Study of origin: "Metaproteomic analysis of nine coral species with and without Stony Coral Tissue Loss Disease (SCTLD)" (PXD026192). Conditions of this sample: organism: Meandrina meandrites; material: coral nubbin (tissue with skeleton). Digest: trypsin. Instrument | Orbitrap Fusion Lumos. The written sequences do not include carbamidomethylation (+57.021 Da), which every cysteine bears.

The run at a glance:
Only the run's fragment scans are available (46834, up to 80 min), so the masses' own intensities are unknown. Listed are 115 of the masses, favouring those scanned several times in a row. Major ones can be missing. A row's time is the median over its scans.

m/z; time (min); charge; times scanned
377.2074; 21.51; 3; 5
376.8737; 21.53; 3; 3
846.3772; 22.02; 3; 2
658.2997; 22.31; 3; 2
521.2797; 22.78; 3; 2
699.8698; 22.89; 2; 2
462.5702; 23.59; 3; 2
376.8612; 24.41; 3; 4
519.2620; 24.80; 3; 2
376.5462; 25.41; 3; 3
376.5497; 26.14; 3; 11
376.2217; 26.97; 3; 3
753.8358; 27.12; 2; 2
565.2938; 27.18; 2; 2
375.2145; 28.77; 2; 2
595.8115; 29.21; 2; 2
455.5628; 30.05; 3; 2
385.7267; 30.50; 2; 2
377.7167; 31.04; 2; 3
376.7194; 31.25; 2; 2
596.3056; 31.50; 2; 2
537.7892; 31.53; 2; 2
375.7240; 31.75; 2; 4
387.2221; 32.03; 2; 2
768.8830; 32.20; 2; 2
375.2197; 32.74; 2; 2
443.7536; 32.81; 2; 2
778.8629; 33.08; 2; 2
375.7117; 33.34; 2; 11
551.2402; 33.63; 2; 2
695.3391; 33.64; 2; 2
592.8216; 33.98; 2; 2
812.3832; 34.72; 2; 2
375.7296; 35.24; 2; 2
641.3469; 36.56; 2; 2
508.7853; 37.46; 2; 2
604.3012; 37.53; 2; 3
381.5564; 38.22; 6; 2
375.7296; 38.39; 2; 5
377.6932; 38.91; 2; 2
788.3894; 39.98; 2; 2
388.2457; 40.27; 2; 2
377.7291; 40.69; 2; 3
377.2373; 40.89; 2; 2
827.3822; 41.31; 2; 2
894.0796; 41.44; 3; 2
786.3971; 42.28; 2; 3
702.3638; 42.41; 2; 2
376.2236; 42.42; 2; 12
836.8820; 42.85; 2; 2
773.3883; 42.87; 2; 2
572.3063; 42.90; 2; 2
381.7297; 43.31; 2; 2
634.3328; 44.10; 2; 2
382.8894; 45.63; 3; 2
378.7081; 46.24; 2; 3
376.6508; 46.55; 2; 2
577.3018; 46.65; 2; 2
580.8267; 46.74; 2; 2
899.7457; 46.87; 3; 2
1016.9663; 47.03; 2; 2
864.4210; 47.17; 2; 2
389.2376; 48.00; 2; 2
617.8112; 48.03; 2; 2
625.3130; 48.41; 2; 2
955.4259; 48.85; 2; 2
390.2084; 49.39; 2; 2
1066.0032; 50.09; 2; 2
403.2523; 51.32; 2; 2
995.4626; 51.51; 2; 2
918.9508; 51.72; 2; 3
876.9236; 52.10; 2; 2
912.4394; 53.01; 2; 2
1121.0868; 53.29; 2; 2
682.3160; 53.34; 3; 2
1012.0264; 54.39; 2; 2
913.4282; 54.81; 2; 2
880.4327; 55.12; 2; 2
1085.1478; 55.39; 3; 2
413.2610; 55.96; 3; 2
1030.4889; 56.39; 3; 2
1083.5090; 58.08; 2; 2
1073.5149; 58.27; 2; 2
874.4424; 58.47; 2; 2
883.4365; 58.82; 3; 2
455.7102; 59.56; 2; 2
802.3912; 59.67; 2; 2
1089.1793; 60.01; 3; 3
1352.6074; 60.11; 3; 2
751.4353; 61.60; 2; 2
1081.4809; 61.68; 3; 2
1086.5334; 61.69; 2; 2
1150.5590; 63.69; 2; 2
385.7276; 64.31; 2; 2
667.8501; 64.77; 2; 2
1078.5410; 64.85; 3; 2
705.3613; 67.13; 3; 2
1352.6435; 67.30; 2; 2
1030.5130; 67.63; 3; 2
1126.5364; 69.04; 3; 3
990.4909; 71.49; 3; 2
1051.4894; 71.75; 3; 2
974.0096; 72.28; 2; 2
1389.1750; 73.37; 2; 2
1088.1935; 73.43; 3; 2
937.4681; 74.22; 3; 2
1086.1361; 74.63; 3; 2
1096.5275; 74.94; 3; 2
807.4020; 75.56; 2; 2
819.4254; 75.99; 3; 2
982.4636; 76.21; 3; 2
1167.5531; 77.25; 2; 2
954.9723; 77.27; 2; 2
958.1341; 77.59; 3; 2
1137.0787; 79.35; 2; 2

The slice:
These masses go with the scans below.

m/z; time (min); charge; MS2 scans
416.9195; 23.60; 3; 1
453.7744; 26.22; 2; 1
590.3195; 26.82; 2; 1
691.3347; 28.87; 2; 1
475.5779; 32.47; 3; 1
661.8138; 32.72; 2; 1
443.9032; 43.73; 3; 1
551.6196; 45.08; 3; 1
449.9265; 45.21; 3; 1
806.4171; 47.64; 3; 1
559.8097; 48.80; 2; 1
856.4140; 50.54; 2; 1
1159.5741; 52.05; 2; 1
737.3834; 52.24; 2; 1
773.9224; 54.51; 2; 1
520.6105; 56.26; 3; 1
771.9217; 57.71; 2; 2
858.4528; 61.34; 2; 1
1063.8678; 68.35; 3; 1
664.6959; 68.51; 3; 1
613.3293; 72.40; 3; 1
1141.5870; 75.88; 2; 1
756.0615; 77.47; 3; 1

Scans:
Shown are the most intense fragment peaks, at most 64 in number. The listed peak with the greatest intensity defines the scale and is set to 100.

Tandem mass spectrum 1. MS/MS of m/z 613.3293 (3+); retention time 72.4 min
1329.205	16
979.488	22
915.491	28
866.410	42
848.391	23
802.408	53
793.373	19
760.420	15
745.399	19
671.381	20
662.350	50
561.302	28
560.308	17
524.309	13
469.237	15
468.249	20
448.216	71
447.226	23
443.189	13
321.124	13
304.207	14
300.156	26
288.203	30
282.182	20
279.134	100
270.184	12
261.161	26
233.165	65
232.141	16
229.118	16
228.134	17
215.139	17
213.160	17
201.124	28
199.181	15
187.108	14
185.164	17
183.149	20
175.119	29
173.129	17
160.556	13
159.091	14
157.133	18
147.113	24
Ion assignments:
* 175.12 = y(1)
* 232.14 = y(2)
* 233.17 = a(2)
* 261.16 = b(2)
* 270.18 = internal VLG
* 300.16 = internal LAD
* 304.21 = a(3)
* 447.23 = b(4)
* 448.22 = y(4)
* 560.31 = b(5)
* 561.30 = y(5)
* 662.35 = y(6)
* 760.42 = b(7)
* 802.41 = y(8)-CH4SO
* 848.39 = y(8)-H2O
* 866.41 = y(8)
* 915.49 = y(9)-CH4SO
* 979.49 = y(9)
Proposed sequence: FLADIISVLGM[Oxidation]TISEGR (prob. 99%)

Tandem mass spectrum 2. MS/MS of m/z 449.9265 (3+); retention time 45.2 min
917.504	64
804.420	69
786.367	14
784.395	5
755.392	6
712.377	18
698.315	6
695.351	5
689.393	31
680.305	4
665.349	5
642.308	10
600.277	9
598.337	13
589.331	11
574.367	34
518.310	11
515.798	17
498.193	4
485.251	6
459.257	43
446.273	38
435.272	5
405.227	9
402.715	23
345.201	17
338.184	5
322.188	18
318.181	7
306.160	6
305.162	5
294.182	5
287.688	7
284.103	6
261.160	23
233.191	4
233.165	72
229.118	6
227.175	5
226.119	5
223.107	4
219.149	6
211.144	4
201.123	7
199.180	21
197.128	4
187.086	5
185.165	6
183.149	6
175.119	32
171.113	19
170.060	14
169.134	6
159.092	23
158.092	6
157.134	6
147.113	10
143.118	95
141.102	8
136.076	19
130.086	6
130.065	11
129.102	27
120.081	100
Ion assignments:
* 120.08 = imm(F)
* 143.12 = a(2)
* 158.09 = y(1)-NH3
* 171.11 = b(2)
* 175.12 = y(1)
* 199.18 = internal II-CO
* 201.12 = internal ID-CO
* 227.18 = internal II
* 229.12 = internal ID
* 233.17 = internal LF-CO
* 261.16 = internal LF
* 287.69 = y(5)^2
* 318.18 = b(3)
* 345.20 = y(6)^2
* 402.72 = y(7)^2
* 446.27 = y(4)
* 459.26 = y(8)^2
* 515.80 = y(9)^2
* 574.37 = y(5)
* 589.33 = y(10)^2
* 689.39 = y(6)
* 804.42 = y(7)
* 917.50 = y(8)
Proposed sequence: GLFIIDDKGTLR (prob. 99%)

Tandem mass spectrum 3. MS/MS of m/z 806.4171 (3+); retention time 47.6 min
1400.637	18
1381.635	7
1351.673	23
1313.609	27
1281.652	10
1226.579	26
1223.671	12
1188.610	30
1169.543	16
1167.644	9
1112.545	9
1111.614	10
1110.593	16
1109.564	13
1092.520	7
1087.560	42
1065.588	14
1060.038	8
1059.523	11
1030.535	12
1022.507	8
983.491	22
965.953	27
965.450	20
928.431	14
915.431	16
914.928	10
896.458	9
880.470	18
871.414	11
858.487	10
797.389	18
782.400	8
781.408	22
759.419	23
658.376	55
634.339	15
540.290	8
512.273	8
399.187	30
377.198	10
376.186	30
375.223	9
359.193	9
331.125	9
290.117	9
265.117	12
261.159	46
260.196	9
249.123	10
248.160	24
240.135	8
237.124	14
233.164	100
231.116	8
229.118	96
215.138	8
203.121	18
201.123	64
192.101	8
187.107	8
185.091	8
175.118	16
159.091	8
Ion assignments: no ion series assigned
Proposed sequence: unknown

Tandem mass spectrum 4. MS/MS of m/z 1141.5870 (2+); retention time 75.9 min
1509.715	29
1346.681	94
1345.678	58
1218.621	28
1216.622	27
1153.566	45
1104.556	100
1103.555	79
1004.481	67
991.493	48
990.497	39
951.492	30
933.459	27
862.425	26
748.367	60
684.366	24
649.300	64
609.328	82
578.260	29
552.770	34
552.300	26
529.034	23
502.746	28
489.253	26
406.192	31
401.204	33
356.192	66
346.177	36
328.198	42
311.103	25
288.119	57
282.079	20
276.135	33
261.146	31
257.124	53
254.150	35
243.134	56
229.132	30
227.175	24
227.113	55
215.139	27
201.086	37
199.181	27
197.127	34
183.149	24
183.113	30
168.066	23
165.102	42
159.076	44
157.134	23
Ion assignments:
* 243.13 = y(2)-H2O
* 257.12 = internal GAGA
* 261.15 = y(2)
* 288.12 = internal SAE
* 328.20 = a(5)
* 356.19 = b(5)
* 401.20 = internal LSAE
* 578.26 = internal PVYM[Oxidation]A
* 649.30 = internal PVYM[Oxidation]AA
* 862.43 = b(9)
* 933.46 = b(10)
* 1004.48 = b(11)
* 1103.56 = b(12)
* 1104.56 = b(12) M+1
* 1216.62 = b(13)
* 1345.68 = b(14)
* 1346.68 = b(14) M+1
Proposed sequence: VGAGAPVYM[Oxidation]AAVLEYLSAEILE (prob. 90%)

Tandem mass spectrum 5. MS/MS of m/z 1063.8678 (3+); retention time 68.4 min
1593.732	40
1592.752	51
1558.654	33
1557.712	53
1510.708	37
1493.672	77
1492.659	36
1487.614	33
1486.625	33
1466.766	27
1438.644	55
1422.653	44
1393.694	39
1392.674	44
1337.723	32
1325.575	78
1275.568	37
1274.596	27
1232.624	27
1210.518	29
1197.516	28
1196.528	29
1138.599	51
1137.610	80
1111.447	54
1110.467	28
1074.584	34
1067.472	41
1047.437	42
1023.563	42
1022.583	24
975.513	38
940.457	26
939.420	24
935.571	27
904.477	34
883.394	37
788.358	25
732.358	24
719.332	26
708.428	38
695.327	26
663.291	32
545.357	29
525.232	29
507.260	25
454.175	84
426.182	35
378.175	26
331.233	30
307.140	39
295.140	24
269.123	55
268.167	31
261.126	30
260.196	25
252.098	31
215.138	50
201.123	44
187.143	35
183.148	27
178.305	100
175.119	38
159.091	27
Ion assignments:
* 260.20 = y(2)
* 331.23 = y(3)
* 525.23 = b(9)-H2O^2
* 663.29 = b(11)^2
* 708.43 = y(6)
* 939.42 = b(8)
* 1022.58 = y(10)
* 1067.47 = b(9)
* 1137.61 = y(11)
* 1196.53 = b(10)
* 1337.72 = y(13)
* 1438.64 = b(12)
* 1466.77 = y(14)
* 1492.66 = b(13)-NH3
Proposed sequence: LADLMEEHQEELATIESLDSGAVYTLALK (prob. 99%)

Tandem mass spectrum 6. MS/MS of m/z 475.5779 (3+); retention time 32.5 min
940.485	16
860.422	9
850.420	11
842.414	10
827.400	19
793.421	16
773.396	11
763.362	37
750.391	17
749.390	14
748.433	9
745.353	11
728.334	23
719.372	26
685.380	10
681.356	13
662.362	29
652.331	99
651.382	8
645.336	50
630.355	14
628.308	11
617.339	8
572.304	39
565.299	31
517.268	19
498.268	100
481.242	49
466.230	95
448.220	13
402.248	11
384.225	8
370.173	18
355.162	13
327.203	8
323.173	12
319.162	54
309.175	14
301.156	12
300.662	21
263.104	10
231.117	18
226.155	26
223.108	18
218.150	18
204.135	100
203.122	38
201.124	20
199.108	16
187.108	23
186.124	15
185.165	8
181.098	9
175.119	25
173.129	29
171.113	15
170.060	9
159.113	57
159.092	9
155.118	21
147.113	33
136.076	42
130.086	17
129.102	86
Ion assignments: no ion series assigned
Proposed sequence: no peptide assigned

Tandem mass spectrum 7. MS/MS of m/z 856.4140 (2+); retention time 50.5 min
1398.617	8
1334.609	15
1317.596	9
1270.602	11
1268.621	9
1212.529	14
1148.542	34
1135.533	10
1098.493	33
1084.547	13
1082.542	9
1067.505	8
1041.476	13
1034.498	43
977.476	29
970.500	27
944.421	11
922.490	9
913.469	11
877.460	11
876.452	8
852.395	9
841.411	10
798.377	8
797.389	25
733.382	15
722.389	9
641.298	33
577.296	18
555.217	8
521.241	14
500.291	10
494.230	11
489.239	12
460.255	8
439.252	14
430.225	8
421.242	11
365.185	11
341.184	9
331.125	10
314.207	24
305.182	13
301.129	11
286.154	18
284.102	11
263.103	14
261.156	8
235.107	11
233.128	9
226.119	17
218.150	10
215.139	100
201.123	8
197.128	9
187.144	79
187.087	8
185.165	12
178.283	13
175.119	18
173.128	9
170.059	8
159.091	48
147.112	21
Ion assignments:
* 147.11 = y(1)
* 159.09 = imm(W)
* 187.14 = a(2)
* 197.13 = b(2)-H2O
* 201.12 = y(2)-NH3
* 215.14 = b(2)
* 218.15 = y(2)
* 286.15 = internal VW
* 301.13 = internal WN
* 314.21 = b(3)
* 365.19 = y(3)
* 489.24 = y(9)-CH4SO^2
* 494.23 = y(4)
* 500.29 = b(4)
* 521.24 = y(9)^2
* 577.30 = y(5)-CH4SO
* 641.30 = y(5)
* 797.39 = y(7)
* 944.42 = y(8)
* 977.48 = y(9)-CH4SO
* 1034.50 = y(10)-CH4SO
* 1041.48 = y(9)
* 1098.49 = y(10)
* 1148.54 = y(11)-CH4SO
* 1212.53 = y(11)
* 1398.62 = y(12)
Proposed sequence: TIVWNGPM[Oxidation]GVFEM[Oxidation]AK (prob. 99%)

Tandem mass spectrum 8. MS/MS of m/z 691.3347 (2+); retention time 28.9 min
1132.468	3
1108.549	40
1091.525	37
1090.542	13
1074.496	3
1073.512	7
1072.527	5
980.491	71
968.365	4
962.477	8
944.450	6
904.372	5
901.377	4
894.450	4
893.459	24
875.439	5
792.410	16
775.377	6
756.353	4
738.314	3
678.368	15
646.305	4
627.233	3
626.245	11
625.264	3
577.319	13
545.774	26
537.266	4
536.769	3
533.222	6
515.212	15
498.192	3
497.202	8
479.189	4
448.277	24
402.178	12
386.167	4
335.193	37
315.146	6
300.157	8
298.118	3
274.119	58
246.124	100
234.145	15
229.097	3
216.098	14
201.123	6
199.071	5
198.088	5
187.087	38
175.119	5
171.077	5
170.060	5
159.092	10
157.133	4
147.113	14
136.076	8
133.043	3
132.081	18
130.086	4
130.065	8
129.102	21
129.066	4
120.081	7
Ion assignments:
* 129.10 = y(1)-H2O
* 130.09 = y(1)-NH3
* 147.11 = y(1)
* 159.09 = imm(W)
* 198.09 = internal QS-H2O
* 216.10 = internal QS
* 234.15 = y(2)
* 246.12 = a(2)
* 274.12 = b(2)
* 315.15 = internal WQ
* 335.19 = y(3)
* 402.18 = b(3)
* 448.28 = y(4)
* 545.77 = y(10)-H2O^2
* 577.32 = y(5)
* 678.37 = y(6)
* 775.38 = y(7)-NH3
* 792.41 = y(7)
* 893.46 = y(8)
* 962.48 = y(9)-H2O
* 980.49 = y(9)
* 1090.54 = y(10)-H2O
* 1091.53 = y(10)-NH3
* 1108.55 = y(10)
Proposed sequence: SWQSTNTEITSK (prob. 99%)

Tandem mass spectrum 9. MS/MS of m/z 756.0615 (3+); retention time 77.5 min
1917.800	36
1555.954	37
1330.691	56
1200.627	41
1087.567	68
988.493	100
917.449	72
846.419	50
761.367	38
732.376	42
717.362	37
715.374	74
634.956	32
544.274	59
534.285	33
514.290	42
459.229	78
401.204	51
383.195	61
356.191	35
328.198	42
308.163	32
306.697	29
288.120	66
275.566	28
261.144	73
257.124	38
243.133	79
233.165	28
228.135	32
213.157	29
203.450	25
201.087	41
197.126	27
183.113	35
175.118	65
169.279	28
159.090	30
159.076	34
Compared with scan 4, this peptide measures about 16.00 Da lighter. Shared peaks include scan 4's b(5) and y(2). Shifted by that mass: scan 4's b(9) to 846.42, b(10) to 917.45, b(11) to 988.49, b(12) to 1087.57, b(13) to 1200.63.
Ion assignments:
* 228.14 = b(3)
* 243.13 = y(2)-H2O
* 257.12 = internal GAGA
* 261.14 = y(2)
* 288.12 = internal SAE
* 328.20 = a(5)
* 356.19 = b(5)
* 401.20 = internal LSAE
* 715.37 = b(8)
* 846.42 = b(9)
* 917.45 = b(10)
* 988.49 = b(11)
* 1087.57 = b(12)
* 1200.63 = b(13)
Proposed sequence: VGAGAPVYMAAVLEYLSAEILE (prob. 90%)

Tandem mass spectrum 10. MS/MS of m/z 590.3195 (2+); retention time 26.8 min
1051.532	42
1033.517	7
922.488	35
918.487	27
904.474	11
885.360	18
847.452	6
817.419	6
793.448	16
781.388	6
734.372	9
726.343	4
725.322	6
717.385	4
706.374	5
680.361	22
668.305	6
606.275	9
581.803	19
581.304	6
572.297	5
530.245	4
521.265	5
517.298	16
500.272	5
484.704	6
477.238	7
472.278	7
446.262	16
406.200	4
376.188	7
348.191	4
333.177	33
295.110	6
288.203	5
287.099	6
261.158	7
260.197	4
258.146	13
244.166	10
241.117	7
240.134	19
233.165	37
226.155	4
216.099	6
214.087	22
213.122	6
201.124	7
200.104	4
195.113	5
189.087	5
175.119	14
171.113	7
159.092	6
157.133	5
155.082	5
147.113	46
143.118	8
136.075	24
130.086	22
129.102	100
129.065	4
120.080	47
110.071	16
Ion assignments:
* 129.10 = y(1)-H2O
* 130.09 = y(1)-NH3
* 136.08 = imm(Y)
* 143.12 = internal IG-CO
* 147.11 = y(1)
* 171.11 = internal IG
* 240.13 = b(2)-H2O
* 241.12 = b(2)-NH3
* 258.15 = b(2)
* 333.18 = y(3)
* 348.19 = internal IYA
* 406.20 = internal EIY
* 446.26 = y(4)
* 472.28 = a(4)
* 477.24 = internal EIYA
* 500.27 = b(4)
* 517.30 = y(5)
* 581.30 = precursor-H2O^2
* 581.80 = precursor-NH3^2
* 680.36 = y(6)
* 706.37 = a(6)
* 734.37 = b(6)
* 793.45 = y(7)
* 847.45 = b(7)
* 904.47 = b(8)
* 922.49 = y(8)
* 1033.52 = b(9)
* 1051.53 = y(9)
Proposed sequence: KEEIYAIGEK (prob. 99%)

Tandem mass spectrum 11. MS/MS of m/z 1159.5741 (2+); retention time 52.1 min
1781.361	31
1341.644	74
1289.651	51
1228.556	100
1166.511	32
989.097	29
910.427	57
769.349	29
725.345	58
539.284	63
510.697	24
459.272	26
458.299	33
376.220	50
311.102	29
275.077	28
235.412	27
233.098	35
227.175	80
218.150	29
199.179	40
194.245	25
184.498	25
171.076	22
Ion assignments:
* 199.18 = a(2)
* 218.15 = y(2)
* 227.18 = b(2)
* 376.22 = y(4)
* 459.27 = b(4)
* 539.28 = y(5)
* 725.35 = y(7)
* 910.43 = y(9)
* 1228.56 = y(12)
* 1341.64 = y(13)
Proposed sequence: IIMTSSTSGVLGNFGQAN[Deamidated]YSAAK (prob. 90%)

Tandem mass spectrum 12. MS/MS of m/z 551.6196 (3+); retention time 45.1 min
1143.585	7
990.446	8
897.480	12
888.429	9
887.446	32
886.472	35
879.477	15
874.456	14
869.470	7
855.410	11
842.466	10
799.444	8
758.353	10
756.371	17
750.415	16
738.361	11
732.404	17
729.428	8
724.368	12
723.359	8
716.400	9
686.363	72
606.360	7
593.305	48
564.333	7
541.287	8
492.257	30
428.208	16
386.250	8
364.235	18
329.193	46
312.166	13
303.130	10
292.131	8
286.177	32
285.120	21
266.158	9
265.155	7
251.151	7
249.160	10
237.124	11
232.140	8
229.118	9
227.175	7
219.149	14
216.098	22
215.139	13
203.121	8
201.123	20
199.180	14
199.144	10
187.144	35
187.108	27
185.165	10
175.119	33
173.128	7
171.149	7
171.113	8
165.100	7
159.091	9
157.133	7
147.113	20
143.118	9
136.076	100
Ion assignments:
* 136.08 = imm(Y)
* 165.10 = y(3)^2
* 175.12 = y(1)
* 199.18 = a(2)
* 227.18 = b(2)
* 232.14 = y(2)
* 292.13 = internal GSF
* 312.17 = y(3)-NH3
* 329.19 = y(3)
* 364.24 = b(3)
* 492.26 = y(4)
* 593.31 = y(5)
* 606.36 = b(5)
* 732.40 = b(7)-H2O
* 738.36 = y(6)-H2O
* 750.42 = b(7)
* 756.37 = y(6)
* 879.48 = b(8)-H2O
* 897.48 = b(8)
* 1143.59 = b(10)-H2O
Proposed sequence: LLHIEGSFYTYPGR (prob. 99%)

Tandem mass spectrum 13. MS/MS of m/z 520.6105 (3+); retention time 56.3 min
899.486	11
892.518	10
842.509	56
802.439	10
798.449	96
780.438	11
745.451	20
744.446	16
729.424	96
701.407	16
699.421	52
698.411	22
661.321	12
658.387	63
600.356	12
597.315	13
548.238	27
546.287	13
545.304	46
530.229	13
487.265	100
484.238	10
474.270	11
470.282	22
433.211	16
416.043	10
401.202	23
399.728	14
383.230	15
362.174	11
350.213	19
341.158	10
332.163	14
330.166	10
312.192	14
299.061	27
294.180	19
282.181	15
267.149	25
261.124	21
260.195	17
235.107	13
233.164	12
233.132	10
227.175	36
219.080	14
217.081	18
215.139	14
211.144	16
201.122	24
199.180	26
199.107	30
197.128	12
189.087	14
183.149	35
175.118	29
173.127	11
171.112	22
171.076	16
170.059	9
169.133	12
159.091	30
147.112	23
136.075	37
Ion assignments:
* 147.11 = y(1)
* 159.09 = imm(W)
* 189.09 = a(2)
* 217.08 = b(2)
* 294.18 = internal ITP-H2O
* 312.19 = internal ITP
* 330.17 = b(3)
* 332.16 = internal LAM[Oxidation]
* 341.16 = internal PGW
* 362.17 = internal M[Oxidation]IT
* 399.73 = y(7)^2
* 401.20 = b(4)
* 433.21 = internal AM[Oxidation]IT
* 484.24 = b(5)-CH4SO
* 487.27 = y(4)
* 530.23 = b(5)-H2O
* 548.24 = b(5)
* 600.36 = y(5)
* 661.32 = b(6)
* 780.44 = y(7)-H2O
* 798.45 = y(7)
* 899.49 = y(8)
Proposed sequence: TN[Deamidated]LAM[Oxidation]ITPTIPGWK (prob. 98%)

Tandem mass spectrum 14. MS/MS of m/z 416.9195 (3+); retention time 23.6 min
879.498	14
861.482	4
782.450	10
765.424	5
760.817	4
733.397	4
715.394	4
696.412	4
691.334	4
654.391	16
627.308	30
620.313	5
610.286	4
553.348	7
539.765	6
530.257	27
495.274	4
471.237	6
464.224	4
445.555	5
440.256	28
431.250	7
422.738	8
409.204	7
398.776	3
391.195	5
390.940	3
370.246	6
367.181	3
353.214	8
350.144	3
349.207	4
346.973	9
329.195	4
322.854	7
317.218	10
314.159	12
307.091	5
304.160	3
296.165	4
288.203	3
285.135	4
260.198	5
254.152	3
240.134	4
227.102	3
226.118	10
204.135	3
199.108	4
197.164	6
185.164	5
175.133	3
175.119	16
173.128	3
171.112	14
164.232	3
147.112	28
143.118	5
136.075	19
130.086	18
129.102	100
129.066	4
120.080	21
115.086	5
Ion assignments:
* 129.10 = y(1)-H2O
* 130.09 = y(1)-NH3
* 147.11 = y(1)
* 226.12 = internal GAP
* 260.20 = y(2)
* 317.22 = y(3)
* 353.21 = b(4)-NH3
* 370.25 = b(4)
* 431.25 = y(8)-H2O^2
* 440.26 = y(8)^2
* 464.22 = internal PQTH
* 495.27 = b(10)^2
* 553.35 = y(5)
* 620.31 = internal PQTHVG
* 654.39 = y(6)
* 696.41 = b(7)
* 765.42 = y(7)-NH3
* 782.45 = y(7)
* 861.48 = y(8)-H2O
* 879.50 = y(8)
Proposed sequence: KLGAPQTHVGLK (prob. 99%)

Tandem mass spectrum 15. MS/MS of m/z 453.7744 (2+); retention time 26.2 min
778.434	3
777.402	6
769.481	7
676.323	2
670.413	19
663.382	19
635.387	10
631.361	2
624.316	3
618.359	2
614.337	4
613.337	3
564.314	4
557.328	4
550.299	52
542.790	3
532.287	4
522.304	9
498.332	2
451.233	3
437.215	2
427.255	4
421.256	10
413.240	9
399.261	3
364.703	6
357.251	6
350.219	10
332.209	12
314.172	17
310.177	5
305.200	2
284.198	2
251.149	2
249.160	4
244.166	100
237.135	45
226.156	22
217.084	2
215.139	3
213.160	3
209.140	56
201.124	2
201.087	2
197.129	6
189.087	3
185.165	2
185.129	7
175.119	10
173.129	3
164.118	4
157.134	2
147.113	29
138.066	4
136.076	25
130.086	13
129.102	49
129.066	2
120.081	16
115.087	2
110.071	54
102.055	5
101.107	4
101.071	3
Ion assignments:
* 101.11 = imm(K)
* 102.06 = imm(E)
* 110.07 = imm(H)
* 129.10 = y(1)-H2O
* 130.09 = y(1)-NH3
* 147.11 = y(1)
* 157.13 = internal LA-CO
* 185.13 = internal LA
* 185.17 = internal VL-CO
* 201.09 = internal AE
* 209.14 = a(2)
* 213.16 = internal VL
* 226.16 = y(2)-H2O
* 237.14 = b(2)
* 244.17 = y(2)
* 284.20 = internal VLA
* 314.17 = internal LAE
* 332.21 = b(3)-H2O
* 350.22 = b(3)
* 357.25 = y(3)
* 413.24 = internal VLAE
* 421.26 = b(4)
* 427.26 = internal LAEI
* 522.30 = a(5)
* 532.29 = b(5)-H2O
* 550.30 = b(5)
* 557.33 = y(5)
* 635.39 = a(6)
* 663.38 = b(6)
* 670.41 = y(6)
* 769.48 = y(7)
Proposed sequence: HVLAEIPK (prob. 99%)

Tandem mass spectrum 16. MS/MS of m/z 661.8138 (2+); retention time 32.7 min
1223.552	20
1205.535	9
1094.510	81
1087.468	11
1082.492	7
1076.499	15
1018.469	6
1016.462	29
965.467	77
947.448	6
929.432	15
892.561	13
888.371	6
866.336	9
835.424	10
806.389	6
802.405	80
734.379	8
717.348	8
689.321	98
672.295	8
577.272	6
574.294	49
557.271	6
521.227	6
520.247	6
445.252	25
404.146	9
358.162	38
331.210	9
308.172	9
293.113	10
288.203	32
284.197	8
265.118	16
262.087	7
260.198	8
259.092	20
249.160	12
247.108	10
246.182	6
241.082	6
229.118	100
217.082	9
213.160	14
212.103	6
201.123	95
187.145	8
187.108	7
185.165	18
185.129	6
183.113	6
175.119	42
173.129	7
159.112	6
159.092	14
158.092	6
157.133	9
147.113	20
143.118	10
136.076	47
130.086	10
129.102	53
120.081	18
Ion assignments:
* 136.08 = imm(Y)
* 158.09 = y(1)-NH3
* 175.12 = y(1)
* 201.12 = a(2)
* 229.12 = b(2)
* 241.08 = internal EE-H2O
* 259.09 = internal EE
* 265.12 = internal EY-CO
* 293.11 = internal EY
* 331.21 = y(3)
* 358.16 = b(3)
* 445.25 = y(4)
* 521.23 = b(4)
* 557.27 = y(5)-NH3
* 574.29 = y(5)
* 672.30 = y(6)-NH3
* 689.32 = y(6)
* 802.41 = y(7)
* 965.47 = y(8)
* 1076.50 = y(9)-H2O
* 1094.51 = y(9)
* 1205.54 = y(10)-H2O
* 1223.55 = y(10)
Proposed sequence: VEEYLDENGVR (prob. 50%); VEEYIDENGVR (prob. 50%)

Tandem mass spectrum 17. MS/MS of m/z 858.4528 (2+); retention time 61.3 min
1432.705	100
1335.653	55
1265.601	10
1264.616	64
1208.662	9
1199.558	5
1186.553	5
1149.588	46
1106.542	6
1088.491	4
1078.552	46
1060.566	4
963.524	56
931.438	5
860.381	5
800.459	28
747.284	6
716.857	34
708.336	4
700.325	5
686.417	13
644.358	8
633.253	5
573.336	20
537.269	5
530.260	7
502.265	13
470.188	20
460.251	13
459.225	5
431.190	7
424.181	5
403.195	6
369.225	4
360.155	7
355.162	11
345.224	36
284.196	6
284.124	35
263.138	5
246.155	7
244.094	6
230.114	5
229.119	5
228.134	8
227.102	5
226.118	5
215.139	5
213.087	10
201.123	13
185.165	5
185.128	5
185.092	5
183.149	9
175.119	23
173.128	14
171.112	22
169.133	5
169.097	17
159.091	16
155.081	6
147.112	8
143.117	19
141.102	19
Ion assignments:
* 141.10 = internal PA-CO
* 143.12 = a(2)
* 169.10 = internal PA
* 171.11 = b(2)
* 175.12 = y(1)
* 201.12 = internal LD-CO
* 228.13 = internal NL
* 229.12 = internal LD
* 246.16 = y(2)
* 284.12 = internal PAD
* 284.20 = b(3)
* 345.22 = y(3)
* 355.16 = internal PADA
* 460.25 = y(4)
* 470.19 = internal PADAD
* 573.34 = y(5)
* 633.25 = internal PADADY
* 686.42 = y(6)
* 708.34 = y(13)-NH3^2
* 716.86 = y(13)^2
* 800.46 = y(7)
* 963.52 = y(8)
* 1078.55 = y(9)
* 1149.59 = y(10)
* 1264.62 = y(11)
* 1335.65 = y(12)
* 1432.71 = y(13)
Proposed sequence: GLLPADADYNLLDVAR (prob. 99%)

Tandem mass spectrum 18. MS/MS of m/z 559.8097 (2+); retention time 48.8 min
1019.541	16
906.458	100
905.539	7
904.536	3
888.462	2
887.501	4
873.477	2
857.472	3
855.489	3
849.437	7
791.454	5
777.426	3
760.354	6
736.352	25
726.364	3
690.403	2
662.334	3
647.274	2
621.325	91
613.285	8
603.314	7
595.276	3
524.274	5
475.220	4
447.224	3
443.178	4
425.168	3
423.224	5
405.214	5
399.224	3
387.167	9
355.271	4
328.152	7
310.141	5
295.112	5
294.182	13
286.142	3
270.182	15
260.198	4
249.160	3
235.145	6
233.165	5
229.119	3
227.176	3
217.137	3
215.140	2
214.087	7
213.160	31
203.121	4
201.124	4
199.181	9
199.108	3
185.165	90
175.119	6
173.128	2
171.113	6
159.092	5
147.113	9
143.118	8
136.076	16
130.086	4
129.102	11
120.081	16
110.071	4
Ion assignments:
* 120.08 = imm(F)
* 129.10 = y(1)-H2O
* 130.09 = y(1)-NH3
* 143.12 = internal LG-CO
* 147.11 = y(1)
* 171.11 = internal LG
* 185.17 = a(2)
* 199.11 = internal PT
* 201.12 = internal ID-CO
* 213.16 = b(2)
* 229.12 = internal ID
* 270.18 = b(3)
* 286.14 = internal GID
* 294.18 = y(2)
* 310.14 = internal PTE-H2O
* 328.15 = internal PTE
* 399.22 = internal LGID
* 405.21 = y(3)-H2O
* 423.22 = y(3)
* 443.18 = internal DPTE
* 475.22 = internal PTEF
* 524.27 = y(4)
* 603.31 = y(5)-H2O
* 621.33 = y(5)
* 736.35 = y(6)
* 849.44 = y(7)
* 906.46 = y(8)
* 1019.54 = y(9)
Proposed sequence: VLGIDPTEFK (prob. 99%)

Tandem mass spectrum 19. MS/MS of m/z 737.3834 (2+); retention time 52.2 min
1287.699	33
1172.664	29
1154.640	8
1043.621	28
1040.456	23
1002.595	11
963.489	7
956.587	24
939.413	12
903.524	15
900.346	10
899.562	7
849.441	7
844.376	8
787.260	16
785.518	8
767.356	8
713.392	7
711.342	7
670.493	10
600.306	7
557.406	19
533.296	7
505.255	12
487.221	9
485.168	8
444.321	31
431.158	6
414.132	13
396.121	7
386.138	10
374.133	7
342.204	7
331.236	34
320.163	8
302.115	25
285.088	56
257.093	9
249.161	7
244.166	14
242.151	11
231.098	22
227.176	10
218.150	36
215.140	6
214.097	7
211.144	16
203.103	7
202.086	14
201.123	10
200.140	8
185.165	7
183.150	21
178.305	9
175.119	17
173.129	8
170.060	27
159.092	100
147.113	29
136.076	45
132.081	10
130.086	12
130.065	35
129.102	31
Ion assignments:
* 129.10 = y(1)-H2O
* 130.09 = y(1)-NH3
* 147.11 = y(1)
* 159.09 = imm(W)
* 200.14 = y(2)-H2O
* 201.12 = y(2)-NH3
* 218.15 = y(2)
* 227.18 = internal II
* 302.12 = b(2)
* 331.24 = y(3)
* 342.20 = internal DII
* 374.13 = internal SGND
* 431.16 = b(3)
* 444.32 = y(4)
* 557.41 = y(5)
* 670.49 = y(6)
* 785.52 = y(7)
* 787.26 = b(7)-NH3
* 899.56 = y(8)
* 900.35 = b(8)-NH3
* 956.59 = y(9)
* 1043.62 = y(10)
* 1154.64 = y(11)-H2O
* 1172.66 = y(11)
* 1287.70 = y(12)
Proposed sequence: WDESGNDIIILAK (prob. 99%)

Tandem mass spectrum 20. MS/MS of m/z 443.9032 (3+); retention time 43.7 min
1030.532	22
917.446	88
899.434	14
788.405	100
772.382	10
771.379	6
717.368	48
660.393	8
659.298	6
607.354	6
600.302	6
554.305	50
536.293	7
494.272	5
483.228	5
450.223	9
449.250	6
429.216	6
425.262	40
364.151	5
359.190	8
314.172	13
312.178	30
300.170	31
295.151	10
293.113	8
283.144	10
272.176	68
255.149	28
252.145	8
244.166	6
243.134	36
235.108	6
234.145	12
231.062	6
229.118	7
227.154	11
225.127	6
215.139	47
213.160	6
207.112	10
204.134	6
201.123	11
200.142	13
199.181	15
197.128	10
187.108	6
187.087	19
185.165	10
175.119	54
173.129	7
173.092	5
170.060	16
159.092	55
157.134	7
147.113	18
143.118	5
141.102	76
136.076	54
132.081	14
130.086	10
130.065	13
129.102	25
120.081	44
Ion assignments:
* 136.08 = imm(Y)
* 159.09 = imm(W)
* 175.12 = y(1)
* 207.11 = internal AY-CO
* 215.14 = internal LE-CO
* 235.11 = internal AY
* 243.13 = internal LE
* 272.18 = a(2)
* 293.11 = internal YE
* 295.15 = y(2)-NH3
* 300.17 = b(2)
* 312.18 = y(2)
* 314.17 = internal LEA
* 359.19 = y(5)^2
* 364.15 = internal EAY
* 425.26 = y(3)
* 429.22 = internal WLE
* 450.22 = y(7)-H2O^2
* 536.29 = y(4)-H2O
* 554.31 = y(4)
* 600.30 = y(9)-NH3^2
* 717.37 = y(5)
* 771.38 = y(6)-NH3
* 788.41 = y(6)
* 899.43 = y(7)-H2O
* 917.45 = y(7)
* 1030.53 = y(8)
Proposed sequence: IWLEAYEIHR (prob. 95%)

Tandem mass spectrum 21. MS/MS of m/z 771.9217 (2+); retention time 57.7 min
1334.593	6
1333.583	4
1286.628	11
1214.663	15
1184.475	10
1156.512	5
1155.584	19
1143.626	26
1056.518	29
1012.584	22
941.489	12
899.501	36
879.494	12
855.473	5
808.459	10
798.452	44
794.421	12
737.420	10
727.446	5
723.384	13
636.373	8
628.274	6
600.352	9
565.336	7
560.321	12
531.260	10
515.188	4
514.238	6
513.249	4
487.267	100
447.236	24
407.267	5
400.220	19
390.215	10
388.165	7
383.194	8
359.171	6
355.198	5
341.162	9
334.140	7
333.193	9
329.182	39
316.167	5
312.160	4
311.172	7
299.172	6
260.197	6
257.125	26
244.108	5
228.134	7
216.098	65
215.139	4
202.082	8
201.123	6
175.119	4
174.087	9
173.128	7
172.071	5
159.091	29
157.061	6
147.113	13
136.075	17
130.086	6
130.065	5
Relative to scan 13, the neutral mass is about 16.98 Da lighter. Shared peaks include scan 13's y(1), y(4), y(5), y(7) and y(8). Moved by the same mass: scan 13's b(5) to 531.26.
Ion assignments:
* 130.09 = y(1)-NH3
* 147.11 = y(1)
* 159.09 = imm(W)
* 215.14 = internal IT
* 216.10 = b(2)
* 228.13 = internal NL
* 244.11 = internal GW
* 299.17 = internal NLA
* 311.17 = b(3)-H2O
* 316.17 = y(2)-NH3
* 329.18 = b(3)
* 333.19 = y(2)
* 341.16 = internal PGW
* 383.19 = b(4)-NH3
* 390.22 = y(3)
* 400.22 = b(4)
* 487.27 = y(4)
* 513.25 = b(5)-H2O
* 514.24 = b(5)-NH3
* 531.26 = b(5)
* 600.35 = y(5)
* 798.45 = y(7)
* 899.50 = y(8)
* 1012.58 = y(9)
* 1143.63 = y(10)
* 1214.66 = y(11)
Proposed sequence: TNLAMITPTIPGWK (prob. 99%)

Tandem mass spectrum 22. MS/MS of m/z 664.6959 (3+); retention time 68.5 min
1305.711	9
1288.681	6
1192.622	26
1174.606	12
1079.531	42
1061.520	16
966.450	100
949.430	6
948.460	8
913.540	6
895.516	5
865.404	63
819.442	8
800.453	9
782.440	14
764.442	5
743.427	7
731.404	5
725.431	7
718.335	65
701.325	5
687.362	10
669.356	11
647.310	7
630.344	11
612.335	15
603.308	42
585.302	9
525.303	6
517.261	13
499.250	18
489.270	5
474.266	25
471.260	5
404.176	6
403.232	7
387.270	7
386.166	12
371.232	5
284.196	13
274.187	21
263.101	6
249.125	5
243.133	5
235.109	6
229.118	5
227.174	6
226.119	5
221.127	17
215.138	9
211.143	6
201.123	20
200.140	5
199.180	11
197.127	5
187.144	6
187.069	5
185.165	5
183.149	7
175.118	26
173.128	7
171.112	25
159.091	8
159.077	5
Ion assignments:
* 159.08 = internal GT
* 171.11 = b(2)
* 173.13 = internal LS-CO
* 175.12 = y(1)
* 187.14 = internal LT-CO
* 197.13 = internal LT-H2O
* 199.18 = internal IL-CO
* 201.12 = internal LS
* 215.14 = internal LT
* 221.13 = internal TF-CO
* 227.17 = internal IL
* 229.12 = internal EV
* 235.11 = internal FD-CO
* 249.13 = internal TF
* 263.10 = internal FD
* 274.19 = y(2)
* 284.20 = b(3)
* 371.23 = b(4)
* 403.23 = y(3)
* 474.27 = y(4)
* 585.30 = y(5)-H2O
* 603.31 = y(5)
* 669.36 = b(8)-H2O
* 687.36 = b(8)
* 718.34 = y(6)
* 782.44 = b(9)-H2O
* 800.45 = b(9)
* 865.40 = y(7)
* 895.52 = b(10)-H2O
* 913.54 = b(10)
* 949.43 = y(8)-NH3
* 966.45 = y(8)
* 1061.52 = y(9)-H2O
* 1079.53 = y(9)
* 1174.61 = y(10)-H2O
* 1192.62 = y(10)
* 1288.68 = y(11)-NH3
* 1305.71 = y(11)
Proposed sequence: GILSGTSALLLTFDEAEVR (prob. 99%)

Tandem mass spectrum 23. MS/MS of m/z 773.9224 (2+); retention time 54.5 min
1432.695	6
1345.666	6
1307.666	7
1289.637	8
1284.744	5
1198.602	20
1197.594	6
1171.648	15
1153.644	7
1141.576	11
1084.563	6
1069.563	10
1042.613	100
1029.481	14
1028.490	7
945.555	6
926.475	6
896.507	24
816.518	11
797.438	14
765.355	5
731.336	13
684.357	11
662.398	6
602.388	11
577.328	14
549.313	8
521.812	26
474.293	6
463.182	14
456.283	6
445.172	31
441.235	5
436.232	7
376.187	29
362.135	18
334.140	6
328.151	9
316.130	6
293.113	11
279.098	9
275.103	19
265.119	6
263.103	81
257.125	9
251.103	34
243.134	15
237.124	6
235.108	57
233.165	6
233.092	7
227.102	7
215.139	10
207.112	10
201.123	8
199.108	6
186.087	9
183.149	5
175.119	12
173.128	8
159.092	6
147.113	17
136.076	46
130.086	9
Ion assignments: no ion series assigned
Proposed sequence: no reliable match

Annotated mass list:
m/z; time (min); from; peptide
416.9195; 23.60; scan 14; KLGAPQTHVGLK
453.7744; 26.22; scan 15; HVLAEIPK
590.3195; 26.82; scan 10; KEEIYAIGEK
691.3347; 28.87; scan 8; SWQSTNTEITSK
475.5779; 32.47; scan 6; unknown
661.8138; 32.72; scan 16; VEEYLDENGVR (I or L uncertain)
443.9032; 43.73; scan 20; IWLEAYEIHR
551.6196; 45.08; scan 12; LLHIEGSFYTYPGR
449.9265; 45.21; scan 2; GLFIIDDKGTLR
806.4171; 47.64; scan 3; unknown
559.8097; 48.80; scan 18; VLGIDPTEFK
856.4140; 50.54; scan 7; TIVWNGPM[Oxidation]GVFEM[Oxidation]AK
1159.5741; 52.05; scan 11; IIMTSSTSGVLGNFGQAN[Deamidated]YSAAK
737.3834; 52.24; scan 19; WDESGNDIIILAK
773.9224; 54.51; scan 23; unknown
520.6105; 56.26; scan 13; TN[Deamidated]LAM[Oxidation]ITPTIPGWK
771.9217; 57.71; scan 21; TNLAMITPTIPGWK
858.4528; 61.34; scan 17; GLLPADADYNLLDVAR
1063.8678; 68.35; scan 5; LADLMEEHQEELATIESLDSGAVYTLALK
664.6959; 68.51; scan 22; GILSGTSALLLTFDEAEVR
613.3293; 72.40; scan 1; FLADIISVLGM[Oxidation]TISEGR
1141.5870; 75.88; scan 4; VGAGAPVYM[Oxidation]AAVLEYLSAEILE
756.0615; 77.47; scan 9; VGAGAPVYMAAVLEYLSAEILE